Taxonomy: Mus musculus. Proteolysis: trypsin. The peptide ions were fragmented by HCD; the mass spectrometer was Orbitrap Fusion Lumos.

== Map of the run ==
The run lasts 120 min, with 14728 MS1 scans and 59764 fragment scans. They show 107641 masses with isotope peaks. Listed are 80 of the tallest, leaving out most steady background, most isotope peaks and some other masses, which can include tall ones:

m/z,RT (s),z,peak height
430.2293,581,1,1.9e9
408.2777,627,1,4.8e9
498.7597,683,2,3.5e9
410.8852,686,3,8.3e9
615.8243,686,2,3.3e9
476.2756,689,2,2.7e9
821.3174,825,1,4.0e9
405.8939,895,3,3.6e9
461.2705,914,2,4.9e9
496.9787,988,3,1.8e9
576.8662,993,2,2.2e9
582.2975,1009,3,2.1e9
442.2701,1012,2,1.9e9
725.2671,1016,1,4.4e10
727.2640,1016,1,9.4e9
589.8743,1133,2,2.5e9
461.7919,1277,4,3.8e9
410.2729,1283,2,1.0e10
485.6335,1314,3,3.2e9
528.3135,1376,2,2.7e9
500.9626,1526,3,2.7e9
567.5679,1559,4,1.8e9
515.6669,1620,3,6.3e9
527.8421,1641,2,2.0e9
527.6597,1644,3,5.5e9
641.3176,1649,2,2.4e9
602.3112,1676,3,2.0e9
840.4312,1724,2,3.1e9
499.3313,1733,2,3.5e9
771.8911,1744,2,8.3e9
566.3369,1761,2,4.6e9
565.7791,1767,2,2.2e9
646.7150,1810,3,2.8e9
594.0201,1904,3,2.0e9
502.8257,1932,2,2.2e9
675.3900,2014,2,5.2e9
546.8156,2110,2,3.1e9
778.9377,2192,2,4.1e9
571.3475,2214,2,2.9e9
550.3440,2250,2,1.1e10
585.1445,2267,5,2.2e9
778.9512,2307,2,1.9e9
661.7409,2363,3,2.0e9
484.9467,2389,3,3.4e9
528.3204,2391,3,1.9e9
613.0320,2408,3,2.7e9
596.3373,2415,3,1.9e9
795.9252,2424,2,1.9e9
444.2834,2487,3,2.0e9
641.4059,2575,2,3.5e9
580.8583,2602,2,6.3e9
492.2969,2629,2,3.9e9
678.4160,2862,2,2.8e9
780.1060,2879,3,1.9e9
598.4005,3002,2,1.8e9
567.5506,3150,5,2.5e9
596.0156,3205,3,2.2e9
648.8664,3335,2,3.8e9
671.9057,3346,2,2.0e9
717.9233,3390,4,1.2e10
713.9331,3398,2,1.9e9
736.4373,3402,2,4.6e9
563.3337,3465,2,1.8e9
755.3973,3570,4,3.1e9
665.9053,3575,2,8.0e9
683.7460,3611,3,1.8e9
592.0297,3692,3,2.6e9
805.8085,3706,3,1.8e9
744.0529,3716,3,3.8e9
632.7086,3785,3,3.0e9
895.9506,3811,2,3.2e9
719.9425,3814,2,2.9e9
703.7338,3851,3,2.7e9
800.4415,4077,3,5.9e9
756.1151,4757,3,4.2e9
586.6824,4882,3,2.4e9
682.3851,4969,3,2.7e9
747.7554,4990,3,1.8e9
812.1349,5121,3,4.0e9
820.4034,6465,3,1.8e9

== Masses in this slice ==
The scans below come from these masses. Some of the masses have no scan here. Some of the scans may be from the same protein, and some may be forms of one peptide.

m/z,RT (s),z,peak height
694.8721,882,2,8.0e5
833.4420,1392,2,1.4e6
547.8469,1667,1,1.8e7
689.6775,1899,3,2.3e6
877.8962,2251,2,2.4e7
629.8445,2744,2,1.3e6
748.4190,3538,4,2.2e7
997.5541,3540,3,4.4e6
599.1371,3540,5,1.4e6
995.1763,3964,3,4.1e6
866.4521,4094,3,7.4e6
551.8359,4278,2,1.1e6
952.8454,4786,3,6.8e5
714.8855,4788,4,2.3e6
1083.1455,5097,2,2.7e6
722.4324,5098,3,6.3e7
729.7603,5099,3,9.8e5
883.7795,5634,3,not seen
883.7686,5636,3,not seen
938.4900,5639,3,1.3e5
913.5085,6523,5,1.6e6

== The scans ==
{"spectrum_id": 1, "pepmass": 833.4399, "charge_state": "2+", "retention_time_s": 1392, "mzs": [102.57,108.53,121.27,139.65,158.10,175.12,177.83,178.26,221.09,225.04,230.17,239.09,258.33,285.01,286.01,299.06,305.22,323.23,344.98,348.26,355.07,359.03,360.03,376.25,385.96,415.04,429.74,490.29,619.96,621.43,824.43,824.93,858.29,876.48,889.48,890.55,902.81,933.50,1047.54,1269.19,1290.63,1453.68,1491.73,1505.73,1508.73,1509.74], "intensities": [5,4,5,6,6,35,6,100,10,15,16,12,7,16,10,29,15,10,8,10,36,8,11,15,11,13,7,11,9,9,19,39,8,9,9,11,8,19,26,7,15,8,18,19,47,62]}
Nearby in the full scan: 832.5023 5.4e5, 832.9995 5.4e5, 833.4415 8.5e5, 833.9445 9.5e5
Assignment: (tmtpro)-ANEGTVGVSAATER (85%)
Peak annotations: y1 (175.12) | tag ion (305.22) | a1 (348.26) | b1 (376.25) | b2 (490.29) | precursor-H2O^2 (824.43) | precursor-NH3^2 (824.93) | b6 (876.48) | y9 (889.48) | b7 (933.50) | y11 (1047.54) | y13 (1290.63)

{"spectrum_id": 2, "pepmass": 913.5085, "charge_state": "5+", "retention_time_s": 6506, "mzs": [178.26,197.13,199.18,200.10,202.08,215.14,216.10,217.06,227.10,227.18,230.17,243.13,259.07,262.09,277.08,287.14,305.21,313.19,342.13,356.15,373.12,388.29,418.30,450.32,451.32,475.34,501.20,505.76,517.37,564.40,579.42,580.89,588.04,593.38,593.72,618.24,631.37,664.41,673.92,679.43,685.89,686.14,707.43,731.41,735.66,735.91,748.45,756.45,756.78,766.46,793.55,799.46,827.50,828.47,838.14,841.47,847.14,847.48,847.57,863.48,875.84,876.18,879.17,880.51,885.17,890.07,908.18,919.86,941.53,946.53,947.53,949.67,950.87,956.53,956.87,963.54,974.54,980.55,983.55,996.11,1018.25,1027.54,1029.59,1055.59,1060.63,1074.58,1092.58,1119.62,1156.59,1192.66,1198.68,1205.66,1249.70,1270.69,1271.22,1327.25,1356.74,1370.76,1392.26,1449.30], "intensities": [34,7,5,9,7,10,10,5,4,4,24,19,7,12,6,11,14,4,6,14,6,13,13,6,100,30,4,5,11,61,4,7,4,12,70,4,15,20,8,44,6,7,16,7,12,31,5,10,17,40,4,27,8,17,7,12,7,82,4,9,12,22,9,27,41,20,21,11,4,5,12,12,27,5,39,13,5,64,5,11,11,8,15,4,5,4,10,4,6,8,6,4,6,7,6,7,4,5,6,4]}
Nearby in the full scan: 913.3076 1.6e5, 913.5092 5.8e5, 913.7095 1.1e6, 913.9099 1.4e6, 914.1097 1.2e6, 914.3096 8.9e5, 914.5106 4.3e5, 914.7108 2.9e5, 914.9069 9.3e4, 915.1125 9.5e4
Assignment: (tmtpro)-IVK(tmtpro)PNGEK(tmtpro)PDEFESGISQALLELEM(ox)NSDLK(tmtpro) (99%)
Peak annotations: LL-CO internal (199.18) | QA internal (200.10) | NS internal (202.08) | LE-CO internal (215.14) | SQ internal (216.10) | LL internal (227.18) | LE internal (243.13) | EM(ox)-H2O internal (259.07) | M(ox)N internal (262.09) | EM(ox) internal (277.08) | SQA internal (287.14) | tag ion (305.21) | QAL internal (313.19) | PDE internal (342.13) | b1 (418.30) | y1 (451.32) | b3^2 (475.34) | y6-NH3^2 (505.76) | b2 (517.37) | y2 (564.40) | b5^2 (580.89) | b8^3 (593.72) | PDEFE internal (618.24) | b10^3 (664.41) | b7^2 (673.92) | y3 (679.43) | b11^3 (707.43) | y4-H2O (748.45) | b12^3 (756.45) | b12^3 M+1 (756.78) | y4 (766.46) | b13^3 (799.46) | b14^3 (828.47) | b15^3 (847.48) | y5-NH3 (863.48) | y5 (880.51) | b16^3 (885.17) | b8^2 (890.07) | b3 (949.67) | b18^3 (956.87) | y6-CH4SO (963.54) | b19^3 (980.55) | b10^2 (996.11) | b20^3 (1018.25) | y6 (1027.54) | b11^2 (1060.63) | y7-CH4SO (1092.58) | y7 (1156.59) | b13^2 (1198.68) | y8-CH4SO (1205.66) | b16^2 (1327.25) | b17^2 (1370.76)

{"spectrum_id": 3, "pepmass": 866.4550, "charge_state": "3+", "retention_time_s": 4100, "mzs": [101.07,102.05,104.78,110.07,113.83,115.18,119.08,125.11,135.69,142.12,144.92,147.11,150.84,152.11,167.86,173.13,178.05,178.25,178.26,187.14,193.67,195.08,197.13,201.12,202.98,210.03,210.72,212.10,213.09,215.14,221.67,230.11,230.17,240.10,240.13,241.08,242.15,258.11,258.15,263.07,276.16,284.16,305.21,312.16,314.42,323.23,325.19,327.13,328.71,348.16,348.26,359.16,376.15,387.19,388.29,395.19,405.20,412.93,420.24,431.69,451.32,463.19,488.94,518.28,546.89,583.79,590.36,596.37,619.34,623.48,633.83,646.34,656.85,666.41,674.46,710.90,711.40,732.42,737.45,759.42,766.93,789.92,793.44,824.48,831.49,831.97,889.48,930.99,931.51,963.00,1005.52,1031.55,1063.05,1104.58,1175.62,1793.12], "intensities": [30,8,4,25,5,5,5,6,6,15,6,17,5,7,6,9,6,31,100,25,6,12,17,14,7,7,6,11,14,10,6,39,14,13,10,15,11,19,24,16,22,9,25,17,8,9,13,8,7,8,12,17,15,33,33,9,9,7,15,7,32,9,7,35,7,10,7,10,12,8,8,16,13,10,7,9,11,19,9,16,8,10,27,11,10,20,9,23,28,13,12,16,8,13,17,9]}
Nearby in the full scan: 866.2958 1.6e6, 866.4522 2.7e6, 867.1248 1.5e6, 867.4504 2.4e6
Assignment: none found

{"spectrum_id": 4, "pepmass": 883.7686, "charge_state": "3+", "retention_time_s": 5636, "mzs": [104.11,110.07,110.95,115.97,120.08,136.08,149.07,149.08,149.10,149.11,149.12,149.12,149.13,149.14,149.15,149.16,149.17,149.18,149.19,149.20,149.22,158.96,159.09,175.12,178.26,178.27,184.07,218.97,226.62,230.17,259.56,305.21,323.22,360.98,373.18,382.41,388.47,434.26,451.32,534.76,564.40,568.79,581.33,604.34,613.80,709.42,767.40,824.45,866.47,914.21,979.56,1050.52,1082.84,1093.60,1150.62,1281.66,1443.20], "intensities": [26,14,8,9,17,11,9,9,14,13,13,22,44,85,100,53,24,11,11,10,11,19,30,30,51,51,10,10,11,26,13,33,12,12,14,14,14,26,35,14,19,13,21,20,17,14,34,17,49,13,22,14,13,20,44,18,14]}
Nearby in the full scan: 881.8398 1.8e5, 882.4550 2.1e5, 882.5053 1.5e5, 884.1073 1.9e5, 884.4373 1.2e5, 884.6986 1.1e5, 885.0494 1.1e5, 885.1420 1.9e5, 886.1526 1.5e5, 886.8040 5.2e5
Assignment: EFK(tmtpro)DEDWNMGNIVYTLTNR (99%)
Peak annotations: F immonium (120.08) | Y immonium (136.08) | W immonium (159.09) | y1 (175.12) | tag ion (305.21) | y3-NH3 (373.18) | b6^2 (534.76) | y5 (604.34) | b3 (709.42) | y6 (767.40) | b4 (824.45) | y7 (866.47) | y8 (979.56) | b6-H2O (1050.52) | y9 (1093.60) | y10 (1150.62) | y11 (1281.66)

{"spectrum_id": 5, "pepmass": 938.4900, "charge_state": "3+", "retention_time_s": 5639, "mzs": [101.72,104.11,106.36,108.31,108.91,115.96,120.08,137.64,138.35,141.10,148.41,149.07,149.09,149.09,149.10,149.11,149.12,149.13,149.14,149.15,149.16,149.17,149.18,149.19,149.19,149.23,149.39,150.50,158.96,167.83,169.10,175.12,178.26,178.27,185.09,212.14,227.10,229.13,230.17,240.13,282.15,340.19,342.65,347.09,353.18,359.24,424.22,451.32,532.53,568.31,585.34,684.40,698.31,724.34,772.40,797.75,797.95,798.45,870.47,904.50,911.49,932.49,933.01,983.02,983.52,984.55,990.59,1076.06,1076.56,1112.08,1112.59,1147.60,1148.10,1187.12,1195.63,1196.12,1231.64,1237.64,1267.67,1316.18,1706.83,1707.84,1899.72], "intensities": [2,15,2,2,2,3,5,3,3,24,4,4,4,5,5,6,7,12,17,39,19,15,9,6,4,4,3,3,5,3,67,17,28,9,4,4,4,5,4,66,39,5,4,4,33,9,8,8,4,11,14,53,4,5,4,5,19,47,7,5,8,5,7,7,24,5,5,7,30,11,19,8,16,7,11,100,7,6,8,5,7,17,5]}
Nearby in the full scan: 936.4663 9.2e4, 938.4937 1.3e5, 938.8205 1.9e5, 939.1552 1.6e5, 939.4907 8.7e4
Assignment: (ac)-AAPAAPAAGETGPDARLEAALADVPELAR (90%)
Peak annotations: y1 (175.12) | b2 (185.09) | y2-NH3 (229.13) | APA internal (240.13) | b3 (282.15) | PEL internal (340.19) | b4 (353.18) | y3 (359.24) | b5 (424.22) | y5-NH3 (568.31) | y5 (585.34) | y6 (684.40) | y15^2 (797.95) | y8 (870.47) | y18^2 (932.49) | y19^2 (983.02) | y21^2 (1076.06) | y24-NH3^2 (1187.12) | y24^2 (1195.63) | y12-NH3 (1237.64)

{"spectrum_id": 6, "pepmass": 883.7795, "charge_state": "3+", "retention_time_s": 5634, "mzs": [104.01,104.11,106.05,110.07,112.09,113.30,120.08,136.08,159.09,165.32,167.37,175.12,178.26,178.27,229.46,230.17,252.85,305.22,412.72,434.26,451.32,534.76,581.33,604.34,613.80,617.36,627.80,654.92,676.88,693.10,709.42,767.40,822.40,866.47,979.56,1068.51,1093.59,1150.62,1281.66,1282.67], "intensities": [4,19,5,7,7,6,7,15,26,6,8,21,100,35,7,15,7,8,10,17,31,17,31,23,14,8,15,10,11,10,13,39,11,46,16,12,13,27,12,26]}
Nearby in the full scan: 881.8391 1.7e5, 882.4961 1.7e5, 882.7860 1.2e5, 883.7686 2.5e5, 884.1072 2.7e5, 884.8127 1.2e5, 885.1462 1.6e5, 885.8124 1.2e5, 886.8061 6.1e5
Same precursor as scan 4 and at about the same time. The peaks in common include scan 4's y1, y5, y6, y7, y8, y9, y10 and y11.
Assignment: EFK(tmtpro)DEDWNMGNIVYTLTNR (90%)
Peak annotations: R-NH3 immonium (112.09) | F immonium (120.08) | Y immonium (136.08) | W immonium (159.09) | y1 (175.12) | tag ion (305.22) | b4^2 (412.72) | b6^2 (534.76) | y5 (604.34) | b7^2 (627.80) | b3 (709.42) | y6 (767.40) | y7 (866.47) | y8 (979.56) | b6 (1068.51) | y9 (1093.59) | y10 (1150.62) | y11 (1281.66)

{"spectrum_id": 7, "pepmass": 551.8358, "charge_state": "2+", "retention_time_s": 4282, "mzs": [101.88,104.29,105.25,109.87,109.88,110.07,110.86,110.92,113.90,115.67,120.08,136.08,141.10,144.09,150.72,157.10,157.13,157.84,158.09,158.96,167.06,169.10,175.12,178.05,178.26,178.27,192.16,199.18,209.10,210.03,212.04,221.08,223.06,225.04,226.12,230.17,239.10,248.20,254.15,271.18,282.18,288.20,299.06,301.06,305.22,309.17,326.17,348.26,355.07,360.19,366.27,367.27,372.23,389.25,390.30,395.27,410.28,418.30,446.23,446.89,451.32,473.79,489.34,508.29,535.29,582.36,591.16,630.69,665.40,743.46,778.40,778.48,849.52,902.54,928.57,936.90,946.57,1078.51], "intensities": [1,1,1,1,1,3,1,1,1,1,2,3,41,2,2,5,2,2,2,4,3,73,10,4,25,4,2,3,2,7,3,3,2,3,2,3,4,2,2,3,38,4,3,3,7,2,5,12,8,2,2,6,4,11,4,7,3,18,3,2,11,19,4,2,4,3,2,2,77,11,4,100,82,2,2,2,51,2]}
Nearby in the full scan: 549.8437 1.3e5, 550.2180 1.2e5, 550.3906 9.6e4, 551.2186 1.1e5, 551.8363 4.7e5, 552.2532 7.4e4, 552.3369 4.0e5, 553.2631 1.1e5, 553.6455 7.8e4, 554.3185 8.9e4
Assignment: no confident match

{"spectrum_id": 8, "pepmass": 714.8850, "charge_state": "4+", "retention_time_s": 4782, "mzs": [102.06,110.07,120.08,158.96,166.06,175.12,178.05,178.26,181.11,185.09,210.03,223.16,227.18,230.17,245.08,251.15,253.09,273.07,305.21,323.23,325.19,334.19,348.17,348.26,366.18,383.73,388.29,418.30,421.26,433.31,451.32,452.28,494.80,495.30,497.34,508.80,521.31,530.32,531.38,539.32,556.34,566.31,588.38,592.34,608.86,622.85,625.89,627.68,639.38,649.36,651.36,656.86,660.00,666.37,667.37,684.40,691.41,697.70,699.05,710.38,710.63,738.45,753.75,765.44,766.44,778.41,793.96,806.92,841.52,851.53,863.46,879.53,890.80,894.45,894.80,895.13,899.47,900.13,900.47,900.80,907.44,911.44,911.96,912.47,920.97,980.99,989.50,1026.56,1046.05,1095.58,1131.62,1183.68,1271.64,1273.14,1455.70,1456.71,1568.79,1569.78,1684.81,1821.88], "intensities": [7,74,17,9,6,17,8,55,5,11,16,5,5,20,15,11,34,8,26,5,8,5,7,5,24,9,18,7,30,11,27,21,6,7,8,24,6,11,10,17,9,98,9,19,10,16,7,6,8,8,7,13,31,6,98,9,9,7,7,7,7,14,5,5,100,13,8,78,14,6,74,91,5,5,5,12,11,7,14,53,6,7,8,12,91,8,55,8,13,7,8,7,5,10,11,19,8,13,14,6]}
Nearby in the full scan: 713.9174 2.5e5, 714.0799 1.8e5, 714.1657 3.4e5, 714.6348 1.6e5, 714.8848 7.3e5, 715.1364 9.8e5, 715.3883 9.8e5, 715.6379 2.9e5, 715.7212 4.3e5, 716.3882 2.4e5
Assignment: (tmtpro)-FSQVLHDIGENEGGIDK(tmtpro)FSR (99%)
Peak annotations: E immonium (102.06) | H immonium (110.07) | F immonium (120.08) | y1 (175.12) | LH-CO internal (223.16) | LH internal (251.15) | HD internal (253.09) | tag ion (305.21) | LHD internal (366.18) | y4^2 (421.26) | b1 (452.28) | b6^2 (508.80) | b2-H2O (521.31) | b2 (539.32) | b7^2 (566.31) | y8^2 (592.34) | b8^2 (622.85) | a3 (639.38) | b3-H2O (649.36) | b9^2 (651.36) | y9^2 (656.86) | y15^3 (660.00) | b3 (667.37) | y16^3 (697.70) | precursor-H2O^4 (710.38) | precursor-NH3^4 (710.63) | a4 (738.45) | b4 (766.44) | y11^2 (778.41) | y12^2 (806.92) | y4 (841.52) | a5 (851.53) | y13^2 (863.46) | b5 (879.53) | b14^2 (894.45) | b19^3 (894.80) | y14-H2O^2 (911.96) | y14-NH3^2 (912.47) | y14^2 (920.97) | y15-NH3^2 (980.99) | y15^2 (989.50) | y16^2 (1046.05) | y17^2 (1095.58) | b7 (1131.62) | y8 (1183.68)

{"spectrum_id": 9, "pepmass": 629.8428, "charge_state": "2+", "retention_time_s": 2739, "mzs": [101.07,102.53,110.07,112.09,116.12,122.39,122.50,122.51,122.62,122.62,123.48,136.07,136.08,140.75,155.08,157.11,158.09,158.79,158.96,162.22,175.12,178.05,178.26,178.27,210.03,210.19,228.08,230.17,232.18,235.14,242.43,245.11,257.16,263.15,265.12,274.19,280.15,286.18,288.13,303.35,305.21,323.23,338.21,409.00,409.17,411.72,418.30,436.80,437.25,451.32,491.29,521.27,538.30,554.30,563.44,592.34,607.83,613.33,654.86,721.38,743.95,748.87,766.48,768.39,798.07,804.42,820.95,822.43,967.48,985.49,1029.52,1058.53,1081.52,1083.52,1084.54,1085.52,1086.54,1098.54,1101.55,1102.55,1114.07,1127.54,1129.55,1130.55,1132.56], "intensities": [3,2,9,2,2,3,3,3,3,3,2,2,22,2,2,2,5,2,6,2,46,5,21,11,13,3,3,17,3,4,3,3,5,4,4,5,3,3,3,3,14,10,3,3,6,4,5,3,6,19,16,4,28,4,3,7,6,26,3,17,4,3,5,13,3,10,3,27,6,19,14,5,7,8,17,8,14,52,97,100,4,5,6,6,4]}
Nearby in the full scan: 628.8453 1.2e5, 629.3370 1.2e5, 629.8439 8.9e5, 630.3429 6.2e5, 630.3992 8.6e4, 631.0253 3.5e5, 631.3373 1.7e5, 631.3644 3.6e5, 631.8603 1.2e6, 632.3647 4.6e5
Assignment: (tmtpro)-WTETYVR (99%)
Peak annotations: R-NH3 immonium (112.09) | Y immonium (136.08) | y1-H2O (157.11) | y1-NH3 (158.09) | y1 (175.12) | y2-NH3 (257.16) | y2 (274.19) | tag ion (305.21) | y3 (437.25) | b1 (491.29) | y4-NH3 (521.27) | y4 (538.30) | b2 (592.34) | b3 (721.38) | y6 (768.39) | b4-H2O (804.42) | b4 (822.43) | b5-H2O (967.48) | b5 (985.49)

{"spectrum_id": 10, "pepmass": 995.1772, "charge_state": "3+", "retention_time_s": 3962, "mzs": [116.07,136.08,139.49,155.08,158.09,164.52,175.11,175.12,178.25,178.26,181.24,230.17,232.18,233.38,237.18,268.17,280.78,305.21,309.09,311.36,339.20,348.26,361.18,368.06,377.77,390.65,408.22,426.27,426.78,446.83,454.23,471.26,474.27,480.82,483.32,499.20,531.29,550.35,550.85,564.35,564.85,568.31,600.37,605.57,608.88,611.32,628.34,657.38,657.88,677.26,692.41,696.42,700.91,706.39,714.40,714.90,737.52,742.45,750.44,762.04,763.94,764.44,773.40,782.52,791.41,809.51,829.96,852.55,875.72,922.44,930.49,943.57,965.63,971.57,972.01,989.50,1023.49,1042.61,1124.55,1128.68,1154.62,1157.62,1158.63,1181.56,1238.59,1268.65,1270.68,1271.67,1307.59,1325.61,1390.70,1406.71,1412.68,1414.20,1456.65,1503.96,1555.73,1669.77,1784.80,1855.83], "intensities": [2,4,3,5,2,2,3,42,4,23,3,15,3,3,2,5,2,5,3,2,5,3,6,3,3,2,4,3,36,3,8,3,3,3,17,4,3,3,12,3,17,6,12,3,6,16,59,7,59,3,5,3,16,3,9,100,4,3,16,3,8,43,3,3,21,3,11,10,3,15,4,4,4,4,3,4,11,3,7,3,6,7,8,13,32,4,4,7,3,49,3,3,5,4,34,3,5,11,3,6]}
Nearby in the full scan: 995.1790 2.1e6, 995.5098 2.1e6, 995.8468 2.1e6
Assignment: (tmtpro)-K(tmtpro)DLYAN(deam)NVMSGGTTMYPGIADR (98%)
Peak annotations: Y immonium (136.08) | PG internal (155.08) | y1-NH3 (158.09) | y1 (175.12) | PGI internal (268.17) | tag ion (305.21) | PGIA internal (339.20) | y3 (361.18) | b2^2 (426.78) | PGIAD internal (454.23) | y4 (474.27) | b3^2 (483.32) | y5 (531.29) | b4^2 (564.85) | b5^2 (600.37) | y6-NH3 (611.32) | y6 (628.34) | b6^2 (657.88) | b7-NH3^2 (706.39) | b7^2 (714.90) | b1 (737.52) | b8^2 (764.44) | y7-H2O (773.40) | y7 (791.41) | b9^2 (829.96) | b2 (852.55) | y8 (922.44) | b12^2 (930.49) | b3 (965.63) | b13-H2O^2 (972.01) | precursor-NH3^3 (989.50) | y9 (1023.49) | y10 (1124.55) | b4 (1128.68) | y11 (1181.56) | y12 (1238.59) | y13-H2O (1307.59) | y13 (1325.61) | y14 (1456.65) | y15 (1555.73) | y16 (1669.77) | y17 (1784.80) | y18 (1855.83)

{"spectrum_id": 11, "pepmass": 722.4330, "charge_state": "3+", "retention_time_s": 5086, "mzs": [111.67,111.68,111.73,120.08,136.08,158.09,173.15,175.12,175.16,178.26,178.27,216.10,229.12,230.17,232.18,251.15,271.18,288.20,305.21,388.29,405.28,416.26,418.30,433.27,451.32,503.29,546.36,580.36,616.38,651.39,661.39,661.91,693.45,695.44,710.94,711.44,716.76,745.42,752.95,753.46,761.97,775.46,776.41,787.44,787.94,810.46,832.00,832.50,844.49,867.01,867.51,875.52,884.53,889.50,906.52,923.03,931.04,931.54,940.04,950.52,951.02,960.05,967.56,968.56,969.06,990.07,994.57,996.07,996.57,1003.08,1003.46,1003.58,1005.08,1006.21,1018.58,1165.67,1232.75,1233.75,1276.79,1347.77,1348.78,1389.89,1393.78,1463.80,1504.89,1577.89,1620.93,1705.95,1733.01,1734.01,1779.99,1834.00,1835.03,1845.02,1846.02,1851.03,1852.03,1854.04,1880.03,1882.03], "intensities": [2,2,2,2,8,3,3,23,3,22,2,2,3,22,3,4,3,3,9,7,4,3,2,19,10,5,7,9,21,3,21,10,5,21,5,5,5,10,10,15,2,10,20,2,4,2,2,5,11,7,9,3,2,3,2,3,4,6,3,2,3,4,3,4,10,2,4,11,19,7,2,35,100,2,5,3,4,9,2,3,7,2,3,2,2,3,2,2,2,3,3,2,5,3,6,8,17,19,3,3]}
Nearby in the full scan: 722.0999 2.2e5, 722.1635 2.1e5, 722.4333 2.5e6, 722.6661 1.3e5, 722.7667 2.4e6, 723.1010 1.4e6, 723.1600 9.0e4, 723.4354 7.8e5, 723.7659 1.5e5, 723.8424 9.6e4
Assignment: (tmtpro)-QLDDLK(tmtpro)VELSQLR (99%)
Peak annotations: y1-NH3 (158.09) | y1 (175.12) | y2-NH3 (271.18) | y2 (288.20) | tag ion (305.21) | a1 (405.28) | y3 (416.26) | b1 (433.27) | y4 (503.29) | b2 (546.36) | y5 (616.38) | b3 (661.39) | y9^2 (695.44) | b7^2 (710.94) | b7^2 M+1 (711.44) | precursor-NH3^3 (716.76) | y6 (745.42) | y10^2 (752.95) | y10^2 M+1 (753.46) | b8^2 (775.46) | b4 (776.41) | y11^2 (810.46) | b9^2 (832.00) | y7 (844.49) | y12^2 (867.01) | y12^2 M+1 (867.51) | b10^2 (875.52) | b5 (889.50) | b11-NH3^2 (931.04) | b11-NH3^2 M+1 (931.54) | y8 (1276.79) | y9 (1389.89) | y10 (1504.89) | y12 (1733.01) | y12 M+1 (1734.01)

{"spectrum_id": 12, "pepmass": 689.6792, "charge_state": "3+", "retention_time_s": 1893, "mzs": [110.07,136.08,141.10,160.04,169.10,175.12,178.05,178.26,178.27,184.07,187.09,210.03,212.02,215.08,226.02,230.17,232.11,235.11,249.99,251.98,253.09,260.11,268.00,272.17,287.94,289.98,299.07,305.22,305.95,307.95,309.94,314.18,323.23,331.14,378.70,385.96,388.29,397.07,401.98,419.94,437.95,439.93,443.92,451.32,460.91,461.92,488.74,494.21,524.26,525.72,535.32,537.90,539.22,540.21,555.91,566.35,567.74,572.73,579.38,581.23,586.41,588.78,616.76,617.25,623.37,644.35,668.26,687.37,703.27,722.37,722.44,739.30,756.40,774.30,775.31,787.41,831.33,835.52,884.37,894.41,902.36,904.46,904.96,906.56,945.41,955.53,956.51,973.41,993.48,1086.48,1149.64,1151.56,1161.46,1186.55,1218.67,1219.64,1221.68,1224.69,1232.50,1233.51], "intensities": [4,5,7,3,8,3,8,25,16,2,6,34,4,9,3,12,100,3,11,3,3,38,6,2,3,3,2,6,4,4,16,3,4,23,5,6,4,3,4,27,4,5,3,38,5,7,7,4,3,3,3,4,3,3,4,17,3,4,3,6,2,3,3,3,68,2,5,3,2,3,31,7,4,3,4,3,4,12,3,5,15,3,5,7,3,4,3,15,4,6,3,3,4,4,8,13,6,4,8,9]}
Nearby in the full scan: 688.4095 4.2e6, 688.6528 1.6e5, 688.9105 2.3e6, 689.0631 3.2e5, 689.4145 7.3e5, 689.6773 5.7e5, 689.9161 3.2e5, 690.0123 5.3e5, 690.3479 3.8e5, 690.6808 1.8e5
Assignment: C(cam)VAYAESHDQALVGDK(tmtpro) (99%)
Peak annotations: H immonium (110.07) | Y immonium (136.08) | a2 (232.11) | AY internal (235.11) | HD internal (253.09) | b2 (260.11) | tag ion (305.22) | b3 (331.14) | y1 (451.32) | b4 (494.21) | y2 (566.35) | b10^2 (581.23) | b11^2 (616.76) | b11^2 M+1 (617.25) | y3 (623.37) | y10^2 (687.37) | y4 (722.44) | y12^2 (787.41) | y5 (835.52) | y14^2 (904.46) | y14^2 M+1 (904.96) | y6 (906.56) | y8 (1149.64) | b10 (1161.46) | b11 (1232.50) | b11 M+1 (1233.51)

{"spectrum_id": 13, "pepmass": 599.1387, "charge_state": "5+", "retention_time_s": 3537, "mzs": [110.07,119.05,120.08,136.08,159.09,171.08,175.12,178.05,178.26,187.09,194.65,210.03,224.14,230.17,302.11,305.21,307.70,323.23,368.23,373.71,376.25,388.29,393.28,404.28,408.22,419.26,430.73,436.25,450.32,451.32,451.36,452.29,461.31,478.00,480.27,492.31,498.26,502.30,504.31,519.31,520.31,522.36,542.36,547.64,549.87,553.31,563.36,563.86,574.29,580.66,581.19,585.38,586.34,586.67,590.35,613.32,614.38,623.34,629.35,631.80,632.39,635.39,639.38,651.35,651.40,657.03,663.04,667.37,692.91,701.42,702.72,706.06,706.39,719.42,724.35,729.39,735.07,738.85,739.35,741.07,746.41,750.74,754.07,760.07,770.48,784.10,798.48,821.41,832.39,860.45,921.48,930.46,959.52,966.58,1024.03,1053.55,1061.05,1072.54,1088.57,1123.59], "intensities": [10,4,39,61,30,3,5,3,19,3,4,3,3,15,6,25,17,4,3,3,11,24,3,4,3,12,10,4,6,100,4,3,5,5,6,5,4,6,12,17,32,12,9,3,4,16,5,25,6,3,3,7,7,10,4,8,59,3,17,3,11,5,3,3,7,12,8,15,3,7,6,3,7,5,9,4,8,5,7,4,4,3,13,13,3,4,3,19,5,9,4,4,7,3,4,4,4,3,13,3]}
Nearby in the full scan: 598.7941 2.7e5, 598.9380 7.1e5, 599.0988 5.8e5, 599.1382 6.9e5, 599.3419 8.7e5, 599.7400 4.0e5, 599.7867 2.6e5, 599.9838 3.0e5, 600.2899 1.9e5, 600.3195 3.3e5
Assignment: (tmtpro)-AQQNNVEHK(tmtpro)VETFSGVYK(tmtpro) isolated at M+1 (99%)
Peak annotations: H immonium (110.07) | F immonium (120.08) | Y immonium (136.08) | tag ion (305.21) | y2^2 (307.70) | b1 (376.25) | y1 (451.32) | b2 (504.31) | y7^2 (553.31) | b10^3 (586.34) | b10^3 M+1 (586.67) | b8^2 (613.32) | y2 (614.38) | b11^3 (629.35) | b12^3 (663.04) | y9^2 (667.37) | b4-NH3 (729.39) | b14^3 (741.07) | b4 (746.41) | b15^3 (760.07) | y4 (770.48) | VEHK(tmtpro) internal (798.48) | b5 (860.45) | b6 (959.52) | b7 (1088.57)

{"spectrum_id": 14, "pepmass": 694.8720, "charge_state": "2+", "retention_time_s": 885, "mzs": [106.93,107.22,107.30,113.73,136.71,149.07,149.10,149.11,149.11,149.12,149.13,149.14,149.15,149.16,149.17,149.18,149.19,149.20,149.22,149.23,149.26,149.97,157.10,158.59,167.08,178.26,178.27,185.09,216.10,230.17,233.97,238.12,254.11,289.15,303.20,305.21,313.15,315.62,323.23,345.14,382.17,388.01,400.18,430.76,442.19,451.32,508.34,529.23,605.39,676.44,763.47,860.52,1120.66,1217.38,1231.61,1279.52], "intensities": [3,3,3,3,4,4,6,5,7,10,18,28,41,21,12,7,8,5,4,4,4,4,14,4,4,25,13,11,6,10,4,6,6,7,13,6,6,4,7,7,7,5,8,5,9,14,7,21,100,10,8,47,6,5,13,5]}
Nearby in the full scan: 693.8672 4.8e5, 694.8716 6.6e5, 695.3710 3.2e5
Assignment: SPSQEPSAPGK(tmtpro) (99%)
Peak annotations: a2 (157.10) | b2-H2O (167.08) | b2 (185.09) | SQ internal (216.10) | b3-H2O (254.11) | tag ion (305.21) | PSQ internal (313.15) | SQE internal (345.14) | b4-H2O (382.17) | b4 (400.18) | y6^2 (430.76) | PSQE internal (442.19) | y1 (451.32) | y2 (508.34) | b5 (529.23) | y3 (605.39) | y4 (676.44) | y5 (763.47) | y6 (860.52)

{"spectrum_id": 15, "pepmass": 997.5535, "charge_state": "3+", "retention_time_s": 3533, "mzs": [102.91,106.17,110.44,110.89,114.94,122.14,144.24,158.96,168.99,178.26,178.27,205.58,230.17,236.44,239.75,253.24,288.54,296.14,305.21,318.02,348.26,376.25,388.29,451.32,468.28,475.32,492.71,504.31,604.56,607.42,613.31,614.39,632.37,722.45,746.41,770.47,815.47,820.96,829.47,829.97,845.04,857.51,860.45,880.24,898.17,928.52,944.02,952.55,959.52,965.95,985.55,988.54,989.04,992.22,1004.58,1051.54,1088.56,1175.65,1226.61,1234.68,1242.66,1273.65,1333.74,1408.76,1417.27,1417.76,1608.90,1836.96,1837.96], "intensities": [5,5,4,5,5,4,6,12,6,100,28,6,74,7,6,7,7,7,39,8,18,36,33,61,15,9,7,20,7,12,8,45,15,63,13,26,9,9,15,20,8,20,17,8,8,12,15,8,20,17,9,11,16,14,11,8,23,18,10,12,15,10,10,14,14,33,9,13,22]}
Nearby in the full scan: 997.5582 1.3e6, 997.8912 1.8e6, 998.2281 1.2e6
Assignment: (tmtpro)-AQQNNVEHK(tmtpro)VETFSGVYK(tmtpro) (99%)
Peak annotations: tag ion (305.21) | a1 (348.26) | b1 (376.25) | y1 (451.32) | b2 (504.31) | b8^2 (613.31) | y2 (614.39) | b3 (632.37) | b4 (746.41) | y4 (770.47) | b9-NH3^2 (820.96) | b9^2 (829.47) | b9^2 M+1 (829.97) | y5 (857.51) | b5 (860.45) | b6 (959.52) | b12-NH3^2 (985.55) | y6 (1004.58) | b7 (1088.56) | y8 (1234.68) | y9 (1333.74)

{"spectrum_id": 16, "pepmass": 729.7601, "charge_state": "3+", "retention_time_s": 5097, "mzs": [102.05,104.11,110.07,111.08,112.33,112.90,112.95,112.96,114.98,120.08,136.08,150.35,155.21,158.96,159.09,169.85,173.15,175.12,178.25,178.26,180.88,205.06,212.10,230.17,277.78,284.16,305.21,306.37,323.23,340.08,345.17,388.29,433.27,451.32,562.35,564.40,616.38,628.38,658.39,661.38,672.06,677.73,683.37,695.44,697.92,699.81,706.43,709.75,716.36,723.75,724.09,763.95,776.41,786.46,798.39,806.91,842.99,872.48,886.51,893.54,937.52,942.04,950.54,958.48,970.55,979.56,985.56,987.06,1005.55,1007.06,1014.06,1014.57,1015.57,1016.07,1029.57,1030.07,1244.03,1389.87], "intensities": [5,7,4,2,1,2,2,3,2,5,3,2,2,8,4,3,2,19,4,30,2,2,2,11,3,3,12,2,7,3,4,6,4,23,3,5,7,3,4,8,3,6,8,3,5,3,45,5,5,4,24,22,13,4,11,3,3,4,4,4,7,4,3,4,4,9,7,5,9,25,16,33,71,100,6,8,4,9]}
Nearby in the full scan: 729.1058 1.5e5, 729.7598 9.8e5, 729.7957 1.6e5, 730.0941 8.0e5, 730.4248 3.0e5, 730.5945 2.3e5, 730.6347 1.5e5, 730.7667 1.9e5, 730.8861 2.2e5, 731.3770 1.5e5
Against scan 11, the neutral mass is about 21.98 Da heavier. Shared peaks include that scan's b1, b3, y1, y5, y9 and y9^2. Shifted by that mass, divided by the ion's charge: that scan's b4 to 798.39, b8^2 to 786.46, b9^2 to 842.99, b10^2 to 886.51, y10^2 to 763.95.
Assignment: (tmtpro)-QLDDLK(tmtpro)VELSQLR with a sodium ion in place of a proton (+21.982 Da) (unlocalised) (90%)
Peak annotations: E immonium (102.05) | y1 (175.12) | tag ion (305.21) | b1 (433.27) | y5 (616.38) | b3 (661.38) | y9^2 (695.44) | precursor-H2O^3 (723.75) | precursor-NH3^3 (724.09) | y10^2 (763.95) | b8^2 (786.46) | b4 (798.39) | b9^2 (842.99) | b10^2 (886.51) | b11^2 (950.54) | y9 (1389.87)

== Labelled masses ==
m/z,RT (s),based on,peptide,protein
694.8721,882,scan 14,SPSQEPSAPGK(tmtpro),Eif3b
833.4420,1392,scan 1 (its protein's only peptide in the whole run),(tmtpro)-ANEGTVGVSAATER,Alpl (rests on one peptide)
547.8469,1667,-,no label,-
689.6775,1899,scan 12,C(cam)VAYAESHDQALVGDK(tmtpro),Gbe1
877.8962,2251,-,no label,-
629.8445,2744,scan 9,(tmtpro)-WTETYVR,Eif3b
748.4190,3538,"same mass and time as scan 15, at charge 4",(tmtpro)-AQQNNVEHK(tmtpro)VETFSGVYK(tmtpro),Rps7
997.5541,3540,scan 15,(tmtpro)-AQQNNVEHK(tmtpro)VETFSGVYK(tmtpro),Rps7
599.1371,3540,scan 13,(tmtpro)-AQQNNVEHK(tmtpro)VETFSGVYK(tmtpro) isolated at M+1,Rps7
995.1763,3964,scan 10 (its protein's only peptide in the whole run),(tmtpro)-K(tmtpro)DLYAN(deam)NVMSGGTTMYPGIADR,Acta1 (rests on one peptide)
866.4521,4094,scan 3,no label,-
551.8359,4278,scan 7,no label,-
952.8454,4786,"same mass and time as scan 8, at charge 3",(tmtpro)-FSQVLHDIGENEGGIDK(tmtpro)FSR,Gbe1
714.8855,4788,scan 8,(tmtpro)-FSQVLHDIGENEGGIDK(tmtpro)FSR,Gbe1
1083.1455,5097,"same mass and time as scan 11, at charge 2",(tmtpro)-QLDDLK(tmtpro)VELSQLR,Rpl35
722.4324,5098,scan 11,(tmtpro)-QLDDLK(tmtpro)VELSQLR,Rpl35
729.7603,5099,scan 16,"(tmtpro)-QLDDLK(tmtpro)VELSQLR plus a sodium ion in place of a proton (+21.982 Da), site not determined",Rpl35
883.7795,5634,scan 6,EFK(tmtpro)DEDWNMGNIVYTLTNR,Gbe1
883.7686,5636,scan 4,EFK(tmtpro)DEDWNMGNIVYTLTNR,Gbe1
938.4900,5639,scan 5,(ac)-AAPAAPAAGETGPDARLEAALADVPELAR,Gbe1
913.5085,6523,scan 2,(tmtpro)-IVK(tmtpro)PNGEK(tmtpro)PDEFESGISQALLELEM(ox)NSDLK(tmtpro),Rps7

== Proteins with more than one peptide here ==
- Scans 2, 13 and 15: 2 peptides of Small ribosomal subunit protein eS7 (Rps7, P62082). These scans cover residues 8-37 and 161-178 of its 194 residues.
- Scans 4, 5, 6, 8 and 12: 4 peptides of 1,4-alpha-glucan-branching enzyme (Gbe1, Q9D6Y9). These scans cover residues 2-30, 52-71, 449-467 and 473-488 of its 702 residues.
- Scans 9 and 14: 2 peptides of Eukaryotic translation initiation factor 3 subunit B (Eif3b, Q8JZQ9). These scans cover residues 88-98 and 324-330 of its 803 residues.